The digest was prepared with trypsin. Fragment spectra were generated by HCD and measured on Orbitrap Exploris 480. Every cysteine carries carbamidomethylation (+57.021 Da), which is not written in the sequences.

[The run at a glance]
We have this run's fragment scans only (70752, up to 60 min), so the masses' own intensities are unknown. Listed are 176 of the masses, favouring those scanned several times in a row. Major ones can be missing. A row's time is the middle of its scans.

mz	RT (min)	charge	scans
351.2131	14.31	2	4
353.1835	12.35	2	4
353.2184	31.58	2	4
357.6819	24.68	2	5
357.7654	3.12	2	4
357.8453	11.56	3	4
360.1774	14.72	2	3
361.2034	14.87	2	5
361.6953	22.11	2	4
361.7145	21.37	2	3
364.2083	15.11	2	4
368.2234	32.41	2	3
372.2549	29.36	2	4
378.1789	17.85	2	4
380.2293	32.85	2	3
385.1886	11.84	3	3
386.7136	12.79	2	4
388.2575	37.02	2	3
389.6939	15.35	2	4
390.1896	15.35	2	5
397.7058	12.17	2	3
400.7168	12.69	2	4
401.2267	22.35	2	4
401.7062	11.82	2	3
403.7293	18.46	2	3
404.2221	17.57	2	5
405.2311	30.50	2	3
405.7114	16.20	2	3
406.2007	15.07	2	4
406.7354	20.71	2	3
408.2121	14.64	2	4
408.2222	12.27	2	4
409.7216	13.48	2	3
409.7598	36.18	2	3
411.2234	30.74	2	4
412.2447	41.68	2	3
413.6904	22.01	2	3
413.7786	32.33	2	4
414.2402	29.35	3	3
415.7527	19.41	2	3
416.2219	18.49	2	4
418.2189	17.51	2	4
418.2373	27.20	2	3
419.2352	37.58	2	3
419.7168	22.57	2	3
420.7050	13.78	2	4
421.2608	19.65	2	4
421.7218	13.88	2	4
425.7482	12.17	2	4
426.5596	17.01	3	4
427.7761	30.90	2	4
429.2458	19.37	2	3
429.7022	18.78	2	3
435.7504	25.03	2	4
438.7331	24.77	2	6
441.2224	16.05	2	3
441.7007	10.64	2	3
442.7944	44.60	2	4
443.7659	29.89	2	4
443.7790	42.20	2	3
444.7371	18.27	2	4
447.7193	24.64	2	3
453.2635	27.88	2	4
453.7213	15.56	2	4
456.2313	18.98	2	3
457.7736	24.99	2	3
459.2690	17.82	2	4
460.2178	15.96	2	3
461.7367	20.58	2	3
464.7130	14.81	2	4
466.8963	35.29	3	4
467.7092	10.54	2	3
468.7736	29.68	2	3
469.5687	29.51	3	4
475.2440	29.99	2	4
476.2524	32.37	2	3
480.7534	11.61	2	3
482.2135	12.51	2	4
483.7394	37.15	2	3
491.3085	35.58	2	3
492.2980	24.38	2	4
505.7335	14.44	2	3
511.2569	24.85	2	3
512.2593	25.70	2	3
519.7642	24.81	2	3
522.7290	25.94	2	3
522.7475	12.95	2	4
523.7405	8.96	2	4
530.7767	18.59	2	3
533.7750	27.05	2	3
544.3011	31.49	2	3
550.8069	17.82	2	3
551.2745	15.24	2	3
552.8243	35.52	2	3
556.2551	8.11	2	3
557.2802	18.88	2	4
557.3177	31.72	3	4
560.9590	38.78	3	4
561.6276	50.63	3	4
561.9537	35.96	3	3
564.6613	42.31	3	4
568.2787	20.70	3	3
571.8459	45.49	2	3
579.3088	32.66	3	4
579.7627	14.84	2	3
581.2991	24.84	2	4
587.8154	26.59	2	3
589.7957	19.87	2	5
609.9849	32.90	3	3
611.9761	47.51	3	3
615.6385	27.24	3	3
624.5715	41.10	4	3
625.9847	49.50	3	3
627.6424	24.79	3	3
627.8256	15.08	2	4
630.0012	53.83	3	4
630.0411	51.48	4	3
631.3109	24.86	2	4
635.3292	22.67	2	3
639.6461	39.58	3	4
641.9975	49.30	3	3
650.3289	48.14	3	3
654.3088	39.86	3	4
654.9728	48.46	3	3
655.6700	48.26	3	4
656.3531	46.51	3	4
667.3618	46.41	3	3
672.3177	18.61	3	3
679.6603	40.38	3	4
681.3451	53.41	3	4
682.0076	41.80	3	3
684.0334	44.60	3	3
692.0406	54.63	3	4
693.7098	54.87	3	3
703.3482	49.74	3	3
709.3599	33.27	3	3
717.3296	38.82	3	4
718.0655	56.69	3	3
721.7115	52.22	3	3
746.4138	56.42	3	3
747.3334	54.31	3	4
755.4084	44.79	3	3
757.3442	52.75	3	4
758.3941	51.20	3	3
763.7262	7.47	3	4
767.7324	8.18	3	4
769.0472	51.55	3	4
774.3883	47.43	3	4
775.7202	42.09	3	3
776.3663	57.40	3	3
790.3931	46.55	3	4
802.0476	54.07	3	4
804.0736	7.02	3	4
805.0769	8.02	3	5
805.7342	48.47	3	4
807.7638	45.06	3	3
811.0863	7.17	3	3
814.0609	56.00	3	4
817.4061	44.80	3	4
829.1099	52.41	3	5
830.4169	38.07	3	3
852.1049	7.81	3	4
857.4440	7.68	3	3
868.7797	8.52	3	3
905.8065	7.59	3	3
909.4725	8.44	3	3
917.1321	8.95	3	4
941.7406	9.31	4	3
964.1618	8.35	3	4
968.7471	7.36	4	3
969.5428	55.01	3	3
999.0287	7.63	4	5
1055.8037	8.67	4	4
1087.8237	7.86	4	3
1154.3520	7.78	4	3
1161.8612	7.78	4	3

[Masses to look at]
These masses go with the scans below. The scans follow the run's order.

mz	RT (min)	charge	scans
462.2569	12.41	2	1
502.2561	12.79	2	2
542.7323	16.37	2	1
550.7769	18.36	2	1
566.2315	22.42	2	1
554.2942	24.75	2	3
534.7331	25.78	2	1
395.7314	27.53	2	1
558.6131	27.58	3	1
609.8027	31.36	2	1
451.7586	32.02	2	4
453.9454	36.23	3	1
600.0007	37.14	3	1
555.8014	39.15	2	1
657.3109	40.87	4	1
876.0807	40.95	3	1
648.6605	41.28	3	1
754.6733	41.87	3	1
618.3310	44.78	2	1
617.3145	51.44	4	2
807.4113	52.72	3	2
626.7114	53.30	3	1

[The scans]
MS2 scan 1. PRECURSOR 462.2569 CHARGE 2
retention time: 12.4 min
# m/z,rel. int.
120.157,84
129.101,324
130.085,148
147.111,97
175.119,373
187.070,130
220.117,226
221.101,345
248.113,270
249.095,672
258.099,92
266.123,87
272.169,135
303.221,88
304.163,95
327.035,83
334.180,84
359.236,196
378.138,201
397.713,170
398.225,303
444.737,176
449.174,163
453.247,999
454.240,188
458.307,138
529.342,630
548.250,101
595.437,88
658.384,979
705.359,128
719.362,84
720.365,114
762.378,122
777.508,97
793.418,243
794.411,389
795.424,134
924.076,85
Proposed peptide: QHEAVLAR
Probability: 95%
Annotation:
175.119	y1+
359.236	y3+
458.307	y4+
529.342	y5+
658.384	y6+
398.225	y7++
266.123	b2+
248.113	b2-H2O+
249.095	b2-NH3+
378.138	b3-NH3+
449.174	b4-NH3+
453.247	precursor-H2O++

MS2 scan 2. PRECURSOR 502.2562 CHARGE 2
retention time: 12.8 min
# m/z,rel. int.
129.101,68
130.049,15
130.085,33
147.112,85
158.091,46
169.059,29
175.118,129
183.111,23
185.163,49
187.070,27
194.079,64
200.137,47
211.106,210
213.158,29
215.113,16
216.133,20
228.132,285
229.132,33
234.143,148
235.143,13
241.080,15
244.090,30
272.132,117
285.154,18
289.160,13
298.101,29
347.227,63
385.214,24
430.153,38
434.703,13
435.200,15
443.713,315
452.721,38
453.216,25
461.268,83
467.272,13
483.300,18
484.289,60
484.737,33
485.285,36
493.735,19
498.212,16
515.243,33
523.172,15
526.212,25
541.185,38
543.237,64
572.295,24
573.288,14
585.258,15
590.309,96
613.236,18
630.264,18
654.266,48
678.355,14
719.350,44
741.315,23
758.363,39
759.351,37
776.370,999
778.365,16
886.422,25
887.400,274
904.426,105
Proposed peptide: VQGEENLSK
Probability: 99%
Annotation:
147.112	y1+
234.143	y2+
347.227	y3+
461.268	y4+
590.309	y5+
719.350	y6+
776.370	y7+
904.426	y8+
452.721	y8++
228.132	b2+
285.154	b3+
543.237	b5+
129.101	y1-H2O+
130.085	y1-NH3+
216.133	y2-H2O+
572.295	y5-H2O+
573.288	y5-NH3+
758.363	y7-H2O+
759.351	y7-NH3+
886.422	y8-H2O+
887.400	y8-NH3+
443.713	y8-H2O++
211.106	b2-NH3+
526.212	b5-NH3+
200.137	a2+
515.243	a5+
493.735	precursor-NH3++
169.059	internal GE-H2O
187.070	internal GE
244.090	internal EN
430.153	internal GEEN

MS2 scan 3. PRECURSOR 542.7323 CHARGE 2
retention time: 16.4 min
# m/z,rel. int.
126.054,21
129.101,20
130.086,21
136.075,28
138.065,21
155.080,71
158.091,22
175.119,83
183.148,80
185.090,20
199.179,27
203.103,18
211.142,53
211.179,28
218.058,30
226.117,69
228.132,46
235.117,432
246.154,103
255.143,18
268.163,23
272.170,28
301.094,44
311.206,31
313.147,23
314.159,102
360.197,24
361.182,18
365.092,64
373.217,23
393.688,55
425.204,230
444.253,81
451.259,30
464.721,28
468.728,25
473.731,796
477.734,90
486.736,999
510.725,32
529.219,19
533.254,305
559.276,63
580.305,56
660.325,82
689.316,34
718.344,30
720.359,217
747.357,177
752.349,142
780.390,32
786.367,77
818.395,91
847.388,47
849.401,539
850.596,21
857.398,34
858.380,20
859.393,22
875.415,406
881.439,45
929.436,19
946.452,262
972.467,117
Proposed peptide: CGM(ox)PYVDAR
Probability: 98%
Annotation:
175.119	y1+
246.154	y2+
361.182	y3+
720.359	y6+
218.058	b2+
365.092	b3+
158.091	y1-NH3+
849.401	y7-H2O+
425.204	y7-H2O++
301.094	b3-CH4SO+
510.725	precursor-CH4SO++
136.075	imm. Y

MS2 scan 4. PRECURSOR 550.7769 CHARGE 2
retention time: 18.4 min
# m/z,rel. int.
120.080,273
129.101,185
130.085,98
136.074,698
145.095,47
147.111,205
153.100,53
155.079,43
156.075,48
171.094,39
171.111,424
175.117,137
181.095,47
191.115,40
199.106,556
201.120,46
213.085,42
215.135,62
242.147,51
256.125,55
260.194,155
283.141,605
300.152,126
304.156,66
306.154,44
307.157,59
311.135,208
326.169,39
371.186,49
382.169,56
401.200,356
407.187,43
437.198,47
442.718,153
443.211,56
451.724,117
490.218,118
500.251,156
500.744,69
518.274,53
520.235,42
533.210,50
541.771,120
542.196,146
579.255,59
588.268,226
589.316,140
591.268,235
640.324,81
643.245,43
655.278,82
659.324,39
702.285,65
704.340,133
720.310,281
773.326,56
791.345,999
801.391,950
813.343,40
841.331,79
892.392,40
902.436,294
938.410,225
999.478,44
Proposed peptide: TPTPDAEEIK
Probability: 99%
Annotation:
147.111	y1+
260.194	y2+
518.274	y4+
589.316	y5+
704.340	y6+
801.391	y7+
401.200	y7++
902.436	y8+
451.724	y8++
500.251	y9++
199.106	b2+
300.152	b3+
129.101	y1-H2O+
130.085	y1-NH3+
442.718	y8-H2O++
443.211	y8-NH3++
181.095	b2-H2O+
171.111	a2+
541.771	precursor-H2O++
213.085	internal PD

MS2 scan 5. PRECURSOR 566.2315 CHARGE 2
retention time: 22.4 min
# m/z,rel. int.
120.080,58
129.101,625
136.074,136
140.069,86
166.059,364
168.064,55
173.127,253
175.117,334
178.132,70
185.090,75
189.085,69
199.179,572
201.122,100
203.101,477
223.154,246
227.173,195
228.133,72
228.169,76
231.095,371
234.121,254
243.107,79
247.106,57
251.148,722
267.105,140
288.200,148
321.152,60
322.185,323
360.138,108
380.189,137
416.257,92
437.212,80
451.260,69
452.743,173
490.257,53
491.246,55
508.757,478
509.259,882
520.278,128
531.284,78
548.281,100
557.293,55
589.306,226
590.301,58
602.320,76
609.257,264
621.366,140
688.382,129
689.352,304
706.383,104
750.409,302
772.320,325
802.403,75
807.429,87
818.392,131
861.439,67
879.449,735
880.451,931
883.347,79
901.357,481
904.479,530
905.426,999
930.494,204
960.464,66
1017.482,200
Proposed peptide: TEEYGDDFR
Probability: 99%
Annotation:
175.117	y1+
322.185	y2+
437.212	y3+
609.257	y5+
772.320	y6+
901.357	y7+
231.095	b2+
360.138	b3+
883.347	y7-H2O+
203.101	a2+
120.080	imm. F
136.074	imm. Y
Further peaks fit a co-eluting peptide: LHEEGIIYR (2+, m/z 565.30): b2+ 251.148, b3+ 380.189, y3+ 451.260, y5+ 621.366, y6+ 750.409, y7+ 879.449

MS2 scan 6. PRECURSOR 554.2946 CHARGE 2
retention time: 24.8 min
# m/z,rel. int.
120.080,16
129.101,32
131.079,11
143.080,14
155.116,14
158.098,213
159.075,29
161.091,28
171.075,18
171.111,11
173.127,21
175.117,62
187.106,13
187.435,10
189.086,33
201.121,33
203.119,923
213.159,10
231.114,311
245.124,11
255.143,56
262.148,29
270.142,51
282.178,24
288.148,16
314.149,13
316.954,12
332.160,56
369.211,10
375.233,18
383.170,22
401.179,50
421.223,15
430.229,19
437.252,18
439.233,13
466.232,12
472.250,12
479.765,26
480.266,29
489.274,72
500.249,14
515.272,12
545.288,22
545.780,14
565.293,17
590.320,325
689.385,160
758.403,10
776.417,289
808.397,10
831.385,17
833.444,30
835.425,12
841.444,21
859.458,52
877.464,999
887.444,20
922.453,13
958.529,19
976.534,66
Proposed peptide: MVTSVTNLSR
Probability: 99%
Annotation:
175.117	y1+
262.148	y2+
375.233	y3+
489.274	y4+
590.320	y5+
689.385	y6+
776.417	y7+
877.464	y8+
439.233	y8++
976.534	y9+
231.114	b2+
332.160	b3+
245.124	y2-NH3+
472.250	y4-NH3+
758.403	y7-H2O+
859.458	y8-H2O+
430.229	y8-H2O++
958.529	y9-H2O+
479.765	y9-H2O++
314.149	b3-H2O+
401.179	b4-H2O+
500.249	b5-H2O+
203.119	a2+
545.288	precursor-H2O++
545.780	precursor-NH3++
161.091	internal TS-CO
171.075	internal TS-H2O
173.127	internal VT-CO
187.106	internal SV
189.086	internal TS
201.121	internal VT
480.266	y9-H2O++ iso1

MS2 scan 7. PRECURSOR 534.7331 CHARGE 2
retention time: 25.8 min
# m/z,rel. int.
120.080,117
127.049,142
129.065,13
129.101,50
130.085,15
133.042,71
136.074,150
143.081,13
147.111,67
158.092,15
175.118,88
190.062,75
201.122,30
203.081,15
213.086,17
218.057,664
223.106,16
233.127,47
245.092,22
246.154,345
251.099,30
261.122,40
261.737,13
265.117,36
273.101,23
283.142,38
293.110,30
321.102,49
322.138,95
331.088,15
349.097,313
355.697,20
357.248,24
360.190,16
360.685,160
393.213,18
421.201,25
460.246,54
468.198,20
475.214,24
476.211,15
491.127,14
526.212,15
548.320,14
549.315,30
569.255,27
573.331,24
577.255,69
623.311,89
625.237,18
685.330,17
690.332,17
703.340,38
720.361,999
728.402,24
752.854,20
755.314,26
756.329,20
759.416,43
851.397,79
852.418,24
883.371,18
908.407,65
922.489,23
Compared with scan 3, the neutral mass is about 16.00 Da lighter. Shared peaks include scan 3's b2+, y1+, y2+ and y6+. Shifted by that mass: that scan's b3+ to 349.097.
Proposed peptide: CGMPYVDAR
Probability: 99%
Annotation:
175.118	y1+
246.154	y2+
460.246	y4+
623.311	y5+
720.361	y6+
360.685	y6++
851.397	y7+
218.057	b2+
349.097	b3+
158.092	y1-NH3+
703.340	y6-NH3+
331.088	b3-H2O+
133.042	a1+
190.062	a2+
321.102	a3+
526.212	precursor-NH3++
233.127	internal PY-CO
261.122	internal PY
360.190	internal PYV
475.214	internal PYVD
136.074	imm. Y

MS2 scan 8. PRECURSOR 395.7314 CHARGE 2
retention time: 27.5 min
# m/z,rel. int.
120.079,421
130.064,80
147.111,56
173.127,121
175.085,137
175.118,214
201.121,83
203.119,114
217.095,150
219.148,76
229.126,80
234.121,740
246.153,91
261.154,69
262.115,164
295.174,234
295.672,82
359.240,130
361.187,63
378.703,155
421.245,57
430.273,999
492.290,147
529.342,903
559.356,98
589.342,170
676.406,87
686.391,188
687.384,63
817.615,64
Proposed peptide: NFVALAR
Probability: 99%
Annotation:
175.118	y1+
246.153	y2+
359.240	y3+
430.273	y4+
529.342	y5+
676.406	y6+
262.115	b2+
361.187	b3+
229.126	y2-NH3+
234.121	a2+
120.079	imm. F

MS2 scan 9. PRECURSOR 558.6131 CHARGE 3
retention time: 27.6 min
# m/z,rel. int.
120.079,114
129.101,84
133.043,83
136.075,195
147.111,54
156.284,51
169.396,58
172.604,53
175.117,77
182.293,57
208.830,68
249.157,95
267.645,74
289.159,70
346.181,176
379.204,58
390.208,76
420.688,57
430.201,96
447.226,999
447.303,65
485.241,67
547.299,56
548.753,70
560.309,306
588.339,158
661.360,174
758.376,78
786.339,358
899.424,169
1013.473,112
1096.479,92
Proposed peptide: YLAHN(deam)GEINTITGNR
Probability: 90%
Annotation:
175.117	y1+
289.159	y2+
346.181	y3+
447.226	y4+
560.309	y5+
661.360	y6+
485.241	b4+
786.339	b7+
899.424	b8+
1013.473	b9+
430.201	y4-NH3+
758.376	y7-NH3+
379.204	y7-H2O++
1096.479	b10-H2O+
548.753	b10-H2O++
249.157	a2+
136.075	imm. Y

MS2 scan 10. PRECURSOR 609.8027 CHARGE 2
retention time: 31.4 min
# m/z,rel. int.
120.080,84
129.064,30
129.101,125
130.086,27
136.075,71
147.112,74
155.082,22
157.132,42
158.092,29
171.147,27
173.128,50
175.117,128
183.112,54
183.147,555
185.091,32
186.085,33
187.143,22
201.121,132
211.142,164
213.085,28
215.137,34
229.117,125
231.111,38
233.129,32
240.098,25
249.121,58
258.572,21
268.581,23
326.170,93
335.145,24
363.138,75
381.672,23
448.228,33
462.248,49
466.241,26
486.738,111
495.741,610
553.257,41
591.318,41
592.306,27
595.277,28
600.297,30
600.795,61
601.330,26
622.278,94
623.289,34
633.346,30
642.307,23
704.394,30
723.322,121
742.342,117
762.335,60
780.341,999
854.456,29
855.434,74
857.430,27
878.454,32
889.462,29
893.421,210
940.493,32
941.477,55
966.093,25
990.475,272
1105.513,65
Proposed peptide: IDPIGTCVGMR
Probability: 99%
Annotation:
175.117	y1+
462.248	y4+
622.278	y5+
723.322	y6+
780.341	y7+
893.421	y8+
990.475	y9+
495.741	y9++
1105.513	y10+
553.257	y10++
229.117	b2+
326.170	b3+
158.092	y1-NH3+
762.335	y7-H2O+
381.672	y7-H2O++
486.738	y9-H2O++
201.121	a2+
600.795	precursor-H2O++
183.147	internal PI-CO
185.091	internal DP-CO
211.142	internal PI
213.085	internal DP

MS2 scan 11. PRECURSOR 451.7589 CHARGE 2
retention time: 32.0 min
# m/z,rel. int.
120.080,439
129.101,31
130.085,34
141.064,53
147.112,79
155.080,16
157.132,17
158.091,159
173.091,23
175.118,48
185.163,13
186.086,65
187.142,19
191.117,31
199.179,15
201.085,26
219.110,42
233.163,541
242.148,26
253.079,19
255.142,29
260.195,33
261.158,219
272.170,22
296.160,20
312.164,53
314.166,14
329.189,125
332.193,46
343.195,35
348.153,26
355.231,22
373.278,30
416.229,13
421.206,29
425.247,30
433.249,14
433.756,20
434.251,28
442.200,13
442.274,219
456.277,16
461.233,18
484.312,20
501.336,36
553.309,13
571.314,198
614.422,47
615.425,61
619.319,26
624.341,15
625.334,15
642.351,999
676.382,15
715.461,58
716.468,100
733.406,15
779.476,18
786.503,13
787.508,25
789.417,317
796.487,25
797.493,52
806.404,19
Proposed peptide: LFAEIGPR
Probability: 99%
Annotation:
175.118	y1+
272.170	y2+
329.189	y3+
442.274	y4+
571.314	y5+
642.351	y6+
789.417	y7+
261.158	b2+
332.193	b3+
461.233	b4+
158.091	y1-NH3+
255.142	y2-NH3+
312.164	y3-NH3+
425.247	y4-NH3+
553.309	y5-H2O+
624.341	y6-H2O+
233.163	a2+
155.080	internal GP
173.091	internal AE-CO
191.117	internal FA-CO
201.085	internal AE
219.110	internal FA
296.160	internal AEI-H2O
314.166	internal AEI
348.153	internal FAE
120.080	imm. F

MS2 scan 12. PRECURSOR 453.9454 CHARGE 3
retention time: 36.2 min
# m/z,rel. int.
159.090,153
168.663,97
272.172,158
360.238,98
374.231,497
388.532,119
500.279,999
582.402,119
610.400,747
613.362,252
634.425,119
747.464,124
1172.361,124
Proposed peptide: RAVGLLHLPLDR
Probability: 90%
Annotation:
500.279	y4+
613.362	y5+
610.400	b6+
747.464	b7+
374.231	b7++
582.402	a6+

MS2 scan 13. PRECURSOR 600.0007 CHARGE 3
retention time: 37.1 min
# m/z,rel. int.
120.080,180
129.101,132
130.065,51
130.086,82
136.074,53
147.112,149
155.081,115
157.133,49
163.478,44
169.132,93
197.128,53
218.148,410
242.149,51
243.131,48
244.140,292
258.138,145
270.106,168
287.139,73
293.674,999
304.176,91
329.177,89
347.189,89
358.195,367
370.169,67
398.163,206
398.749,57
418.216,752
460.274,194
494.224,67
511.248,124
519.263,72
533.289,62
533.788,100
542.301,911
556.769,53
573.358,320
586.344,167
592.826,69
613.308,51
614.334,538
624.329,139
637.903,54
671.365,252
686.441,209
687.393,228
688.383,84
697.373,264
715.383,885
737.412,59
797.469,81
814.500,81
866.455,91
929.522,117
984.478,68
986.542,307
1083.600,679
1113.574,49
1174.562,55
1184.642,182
Proposed peptide: FRNPVTPGDQLILEAK
Probability: 99%
Annotation:
147.112	y1+
218.148	y2+
347.189	y3+
460.274	y4+
573.358	y5+
686.441	y6+
814.500	y7+
929.522	y8+
986.542	y9+
1083.600	y10+
542.301	y10++
1184.642	y11+
592.826	y11++
304.176	b2+
418.216	b3+
258.138	b4++
614.334	b5+
715.383	b6+
358.195	b6++
984.478	b9+
556.769	b10++
613.308	b11++
129.101	y1-H2O+
130.086	y1-NH3+
329.177	y3-H2O+
797.469	y7-NH3+
398.749	y7-H2O++
533.289	y10-H2O++
533.788	y10-NH3++
697.373	b6-H2O+
586.344	a5+
155.081	internal PG
169.132	internal PV-CO
197.128	internal PV
242.149	internal QL
243.131	internal LE
270.106	internal PGD
398.163	internal PGDQ
511.248	internal PGDQL
624.329	internal PGDQLI
120.080	imm. F

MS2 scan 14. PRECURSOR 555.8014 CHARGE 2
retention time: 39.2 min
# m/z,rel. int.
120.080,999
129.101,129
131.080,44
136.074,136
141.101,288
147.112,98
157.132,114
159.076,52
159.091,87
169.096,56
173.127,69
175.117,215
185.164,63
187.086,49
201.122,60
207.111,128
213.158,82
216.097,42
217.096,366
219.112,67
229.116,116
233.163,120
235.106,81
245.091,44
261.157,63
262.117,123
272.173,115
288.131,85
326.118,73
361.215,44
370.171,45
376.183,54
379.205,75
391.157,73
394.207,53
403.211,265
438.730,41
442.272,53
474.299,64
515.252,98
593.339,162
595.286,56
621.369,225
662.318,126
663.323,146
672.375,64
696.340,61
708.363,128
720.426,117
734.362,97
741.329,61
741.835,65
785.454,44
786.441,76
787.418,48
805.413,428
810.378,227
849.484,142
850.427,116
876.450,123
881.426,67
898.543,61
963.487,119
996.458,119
Proposed peptide: FNEVFLVSR
Probability: 99%
Annotation:
175.117	y1+
361.215	y3+
474.299	y4+
621.369	y5+
720.426	y6+
849.484	y7+
262.117	b2+
391.157	b3+
245.091	b2-NH3+
376.183	internal EVF
120.080	imm. F

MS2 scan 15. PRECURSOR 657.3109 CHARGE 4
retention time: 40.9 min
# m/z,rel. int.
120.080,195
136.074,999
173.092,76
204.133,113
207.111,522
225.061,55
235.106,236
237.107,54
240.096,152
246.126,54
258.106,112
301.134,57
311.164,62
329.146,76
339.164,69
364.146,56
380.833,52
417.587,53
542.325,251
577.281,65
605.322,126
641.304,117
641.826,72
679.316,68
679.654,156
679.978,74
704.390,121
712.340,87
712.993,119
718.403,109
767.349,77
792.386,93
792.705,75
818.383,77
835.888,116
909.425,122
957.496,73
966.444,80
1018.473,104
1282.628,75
Proposed peptide: YAEQVAFFHGCFVNYNHPQLGK
Probability: 90%
Annotation:
204.133	y2+
542.325	y5+
835.888	y14++
909.425	y15++
1018.473	y17++
679.316	y17+++
712.340	y18+++
235.106	b2+
364.146	b3+
207.111	a2+
240.096	internal EQ-H2O
258.106	internal EQ
120.080	imm. F
136.074	imm. Y
679.654	y17+++ iso1

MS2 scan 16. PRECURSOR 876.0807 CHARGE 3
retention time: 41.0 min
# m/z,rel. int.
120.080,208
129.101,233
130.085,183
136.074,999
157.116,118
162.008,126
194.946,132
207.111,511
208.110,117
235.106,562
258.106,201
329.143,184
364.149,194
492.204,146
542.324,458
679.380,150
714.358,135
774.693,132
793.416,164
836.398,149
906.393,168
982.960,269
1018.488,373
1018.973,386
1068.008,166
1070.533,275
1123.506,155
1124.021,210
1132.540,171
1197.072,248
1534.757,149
Same neutral mass as scan 15, in a different charge state and at about the same time. The peaks in common include scan 15's b2+, b3+, y5+ and y17++.
Proposed peptide: YAEQVAFFHGCFVNYNHPQLGK
Probability: 90%
Annotation:
542.324	y5+
679.380	y6+
793.416	y7+
1070.533	y9+
982.960	y16++
1018.488	y17++
1068.008	y18++
235.106	b2+
364.149	b3+
492.204	b4+
129.101	y1-H2O+
130.085	y1-NH3+
1123.506	y19-NH3++
207.111	a2+
258.106	internal EQ
329.143	internal AEQ
120.080	imm. F
136.074	imm. Y

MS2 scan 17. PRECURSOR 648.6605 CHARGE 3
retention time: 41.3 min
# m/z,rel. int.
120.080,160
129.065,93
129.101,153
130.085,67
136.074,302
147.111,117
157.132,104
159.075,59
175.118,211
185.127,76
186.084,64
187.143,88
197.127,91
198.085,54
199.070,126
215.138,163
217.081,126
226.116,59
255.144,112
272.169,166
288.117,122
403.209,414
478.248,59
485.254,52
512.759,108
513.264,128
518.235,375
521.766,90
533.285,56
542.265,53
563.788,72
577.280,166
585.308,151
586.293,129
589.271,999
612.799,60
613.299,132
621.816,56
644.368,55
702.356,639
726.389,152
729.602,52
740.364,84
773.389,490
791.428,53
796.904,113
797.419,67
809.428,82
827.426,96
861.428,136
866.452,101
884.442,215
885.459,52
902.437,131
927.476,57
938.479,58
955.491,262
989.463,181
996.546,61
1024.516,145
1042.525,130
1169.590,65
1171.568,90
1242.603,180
Proposed peptide: YALHGALTGASEAIADMPR
Probability: 99%
Annotation:
175.118	y1+
272.169	y2+
403.209	y3+
518.235	y4+
589.271	y5+
702.356	y6+
773.389	y7+
902.437	y8+
989.463	y9+
485.254	b4+
542.265	b5+
613.299	b6+
726.389	b7+
827.426	b8+
884.442	b9+
955.491	b10+
478.248	b10++
1042.525	b11+
521.766	b11++
1171.568	b12+
586.293	b12++
1242.603	b13+
255.144	y2-NH3+
809.428	b8-H2O+
866.452	b9-H2O+
1024.516	b11-H2O+
512.759	b11-H2O++
577.280	b12-H2O++
612.799	b13-H2O++
585.308	a6+
129.065	internal GA
157.132	internal AL-CO
159.075	internal TG
185.127	internal AL
187.143	internal LT-CO
197.127	internal LT-H2O
199.070	internal SE-H2O
215.138	internal LT
217.081	internal SE
288.117	internal ASE
136.074	imm. Y
513.264	b11-H2O++ iso1

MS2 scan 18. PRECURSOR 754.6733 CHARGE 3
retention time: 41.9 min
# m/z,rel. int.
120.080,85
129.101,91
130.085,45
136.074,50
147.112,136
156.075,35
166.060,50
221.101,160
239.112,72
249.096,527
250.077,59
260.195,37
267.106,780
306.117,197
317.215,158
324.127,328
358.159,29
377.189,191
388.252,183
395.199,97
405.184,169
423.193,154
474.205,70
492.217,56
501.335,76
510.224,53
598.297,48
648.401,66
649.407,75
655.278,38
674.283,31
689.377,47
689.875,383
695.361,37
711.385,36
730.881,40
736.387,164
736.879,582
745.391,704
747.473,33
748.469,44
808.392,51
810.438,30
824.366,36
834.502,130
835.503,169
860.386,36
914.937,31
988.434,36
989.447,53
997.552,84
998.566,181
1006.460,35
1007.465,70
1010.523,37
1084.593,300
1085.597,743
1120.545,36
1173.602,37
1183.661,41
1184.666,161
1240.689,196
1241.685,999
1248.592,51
Proposed peptide: TGEM(ox)TDYQFYEAVIHSQAR
Probability: 60%
Not ruled out: anything else, 40%
Annotation:
598.297	y5+
711.385	y6+
1010.523	y9+
1173.602	y10+
120.080	imm. F
136.074	imm. Y

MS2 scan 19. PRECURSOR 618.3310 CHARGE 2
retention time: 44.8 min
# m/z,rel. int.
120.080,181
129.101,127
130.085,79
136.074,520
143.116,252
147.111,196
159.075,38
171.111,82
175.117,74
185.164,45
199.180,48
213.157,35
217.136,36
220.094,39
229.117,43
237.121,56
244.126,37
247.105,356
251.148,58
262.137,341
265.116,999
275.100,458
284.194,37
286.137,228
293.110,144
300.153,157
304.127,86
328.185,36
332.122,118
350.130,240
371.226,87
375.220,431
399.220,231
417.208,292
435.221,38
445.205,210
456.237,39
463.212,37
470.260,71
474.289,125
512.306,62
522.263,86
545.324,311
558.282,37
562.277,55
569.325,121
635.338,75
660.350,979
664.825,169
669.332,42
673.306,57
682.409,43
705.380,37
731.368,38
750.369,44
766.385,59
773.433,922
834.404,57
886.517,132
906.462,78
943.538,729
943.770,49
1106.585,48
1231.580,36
Proposed peptide: no confident match

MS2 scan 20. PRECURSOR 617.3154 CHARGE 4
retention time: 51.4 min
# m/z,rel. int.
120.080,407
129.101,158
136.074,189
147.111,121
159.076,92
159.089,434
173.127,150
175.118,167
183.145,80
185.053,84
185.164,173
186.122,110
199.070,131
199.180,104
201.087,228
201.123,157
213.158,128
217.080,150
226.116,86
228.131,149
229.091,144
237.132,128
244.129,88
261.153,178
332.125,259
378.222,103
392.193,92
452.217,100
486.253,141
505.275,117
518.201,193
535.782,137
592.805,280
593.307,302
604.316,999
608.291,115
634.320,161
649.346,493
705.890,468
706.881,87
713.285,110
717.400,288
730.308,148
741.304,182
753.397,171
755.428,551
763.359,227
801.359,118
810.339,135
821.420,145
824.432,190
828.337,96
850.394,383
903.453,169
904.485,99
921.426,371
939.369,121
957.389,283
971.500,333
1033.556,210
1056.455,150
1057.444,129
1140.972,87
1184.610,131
Proposed peptide: HVNTSSDSEVLLNVFAHELAQR
Probability: 99%
Annotation:
175.118	y1+
753.397	y6+
824.432	y7+
971.500	y8+
486.253	y8++
535.782	y9++
1184.610	y10+
592.805	y10++
649.346	y11++
705.890	y12++
755.428	y13++
237.132	b2+
452.217	b4+
741.304	b7+
828.337	b8+
957.389	b9+
1056.455	b10+
810.339	b8-H2O+
939.369	b9-H2O+
120.080	imm. F
593.307	y10++ iso1

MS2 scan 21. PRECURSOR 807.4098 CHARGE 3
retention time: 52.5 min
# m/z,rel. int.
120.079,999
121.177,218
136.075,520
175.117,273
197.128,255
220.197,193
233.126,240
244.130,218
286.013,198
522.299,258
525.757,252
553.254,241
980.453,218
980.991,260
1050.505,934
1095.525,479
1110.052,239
Proposed peptide: none found

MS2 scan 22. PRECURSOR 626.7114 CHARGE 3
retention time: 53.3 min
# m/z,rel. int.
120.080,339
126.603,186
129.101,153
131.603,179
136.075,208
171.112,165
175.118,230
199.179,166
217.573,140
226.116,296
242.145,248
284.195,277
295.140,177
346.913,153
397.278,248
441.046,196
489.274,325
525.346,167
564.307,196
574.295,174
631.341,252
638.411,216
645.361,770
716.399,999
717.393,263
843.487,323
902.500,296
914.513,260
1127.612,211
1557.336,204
Proposed peptide: IGLLLAGLPQSVAGVTVNR
Probability: 99%
Annotation:
175.118	y1+
489.274	y4+
645.361	y6+
716.399	y7+
902.500	y9+
1127.612	y11+
564.307	y11++
171.112	b2+
284.195	b3+
397.278	b4+
638.411	b7+
226.116	internal PQ

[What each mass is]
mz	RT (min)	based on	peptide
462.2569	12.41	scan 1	QHEAVLAR
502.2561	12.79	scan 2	VQGEENLSK
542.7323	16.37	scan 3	CGM(ox)PYVDAR
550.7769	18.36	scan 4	TPTPDAEEIK
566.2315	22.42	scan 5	TEEYGDDFR
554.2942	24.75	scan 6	MVTSVTNLSR
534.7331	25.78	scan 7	CGMPYVDAR
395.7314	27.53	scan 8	NFVALAR
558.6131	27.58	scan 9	YLAHN(deam)GEINTITGNR
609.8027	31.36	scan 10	IDPIGTCVGMR
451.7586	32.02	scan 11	LFAEIGPR
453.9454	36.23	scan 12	RAVGLLHLPLDR
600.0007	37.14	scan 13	FRNPVTPGDQLILEAK
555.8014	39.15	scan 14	FNEVFLVSR
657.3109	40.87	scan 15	YAEQVAFFHGCFVNYNHPQLGK
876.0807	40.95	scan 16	YAEQVAFFHGCFVNYNHPQLGK
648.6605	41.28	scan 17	YALHGALTGASEAIADMPR
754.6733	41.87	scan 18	TGEM(ox)TDYQFYEAVIHSQAR (uncertain)
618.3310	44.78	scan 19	not assigned
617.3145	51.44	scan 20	HVNTSSDSEVLLNVFAHELAQR
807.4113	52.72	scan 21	not assigned
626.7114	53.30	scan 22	IGLLLAGLPQSVAGVTVNR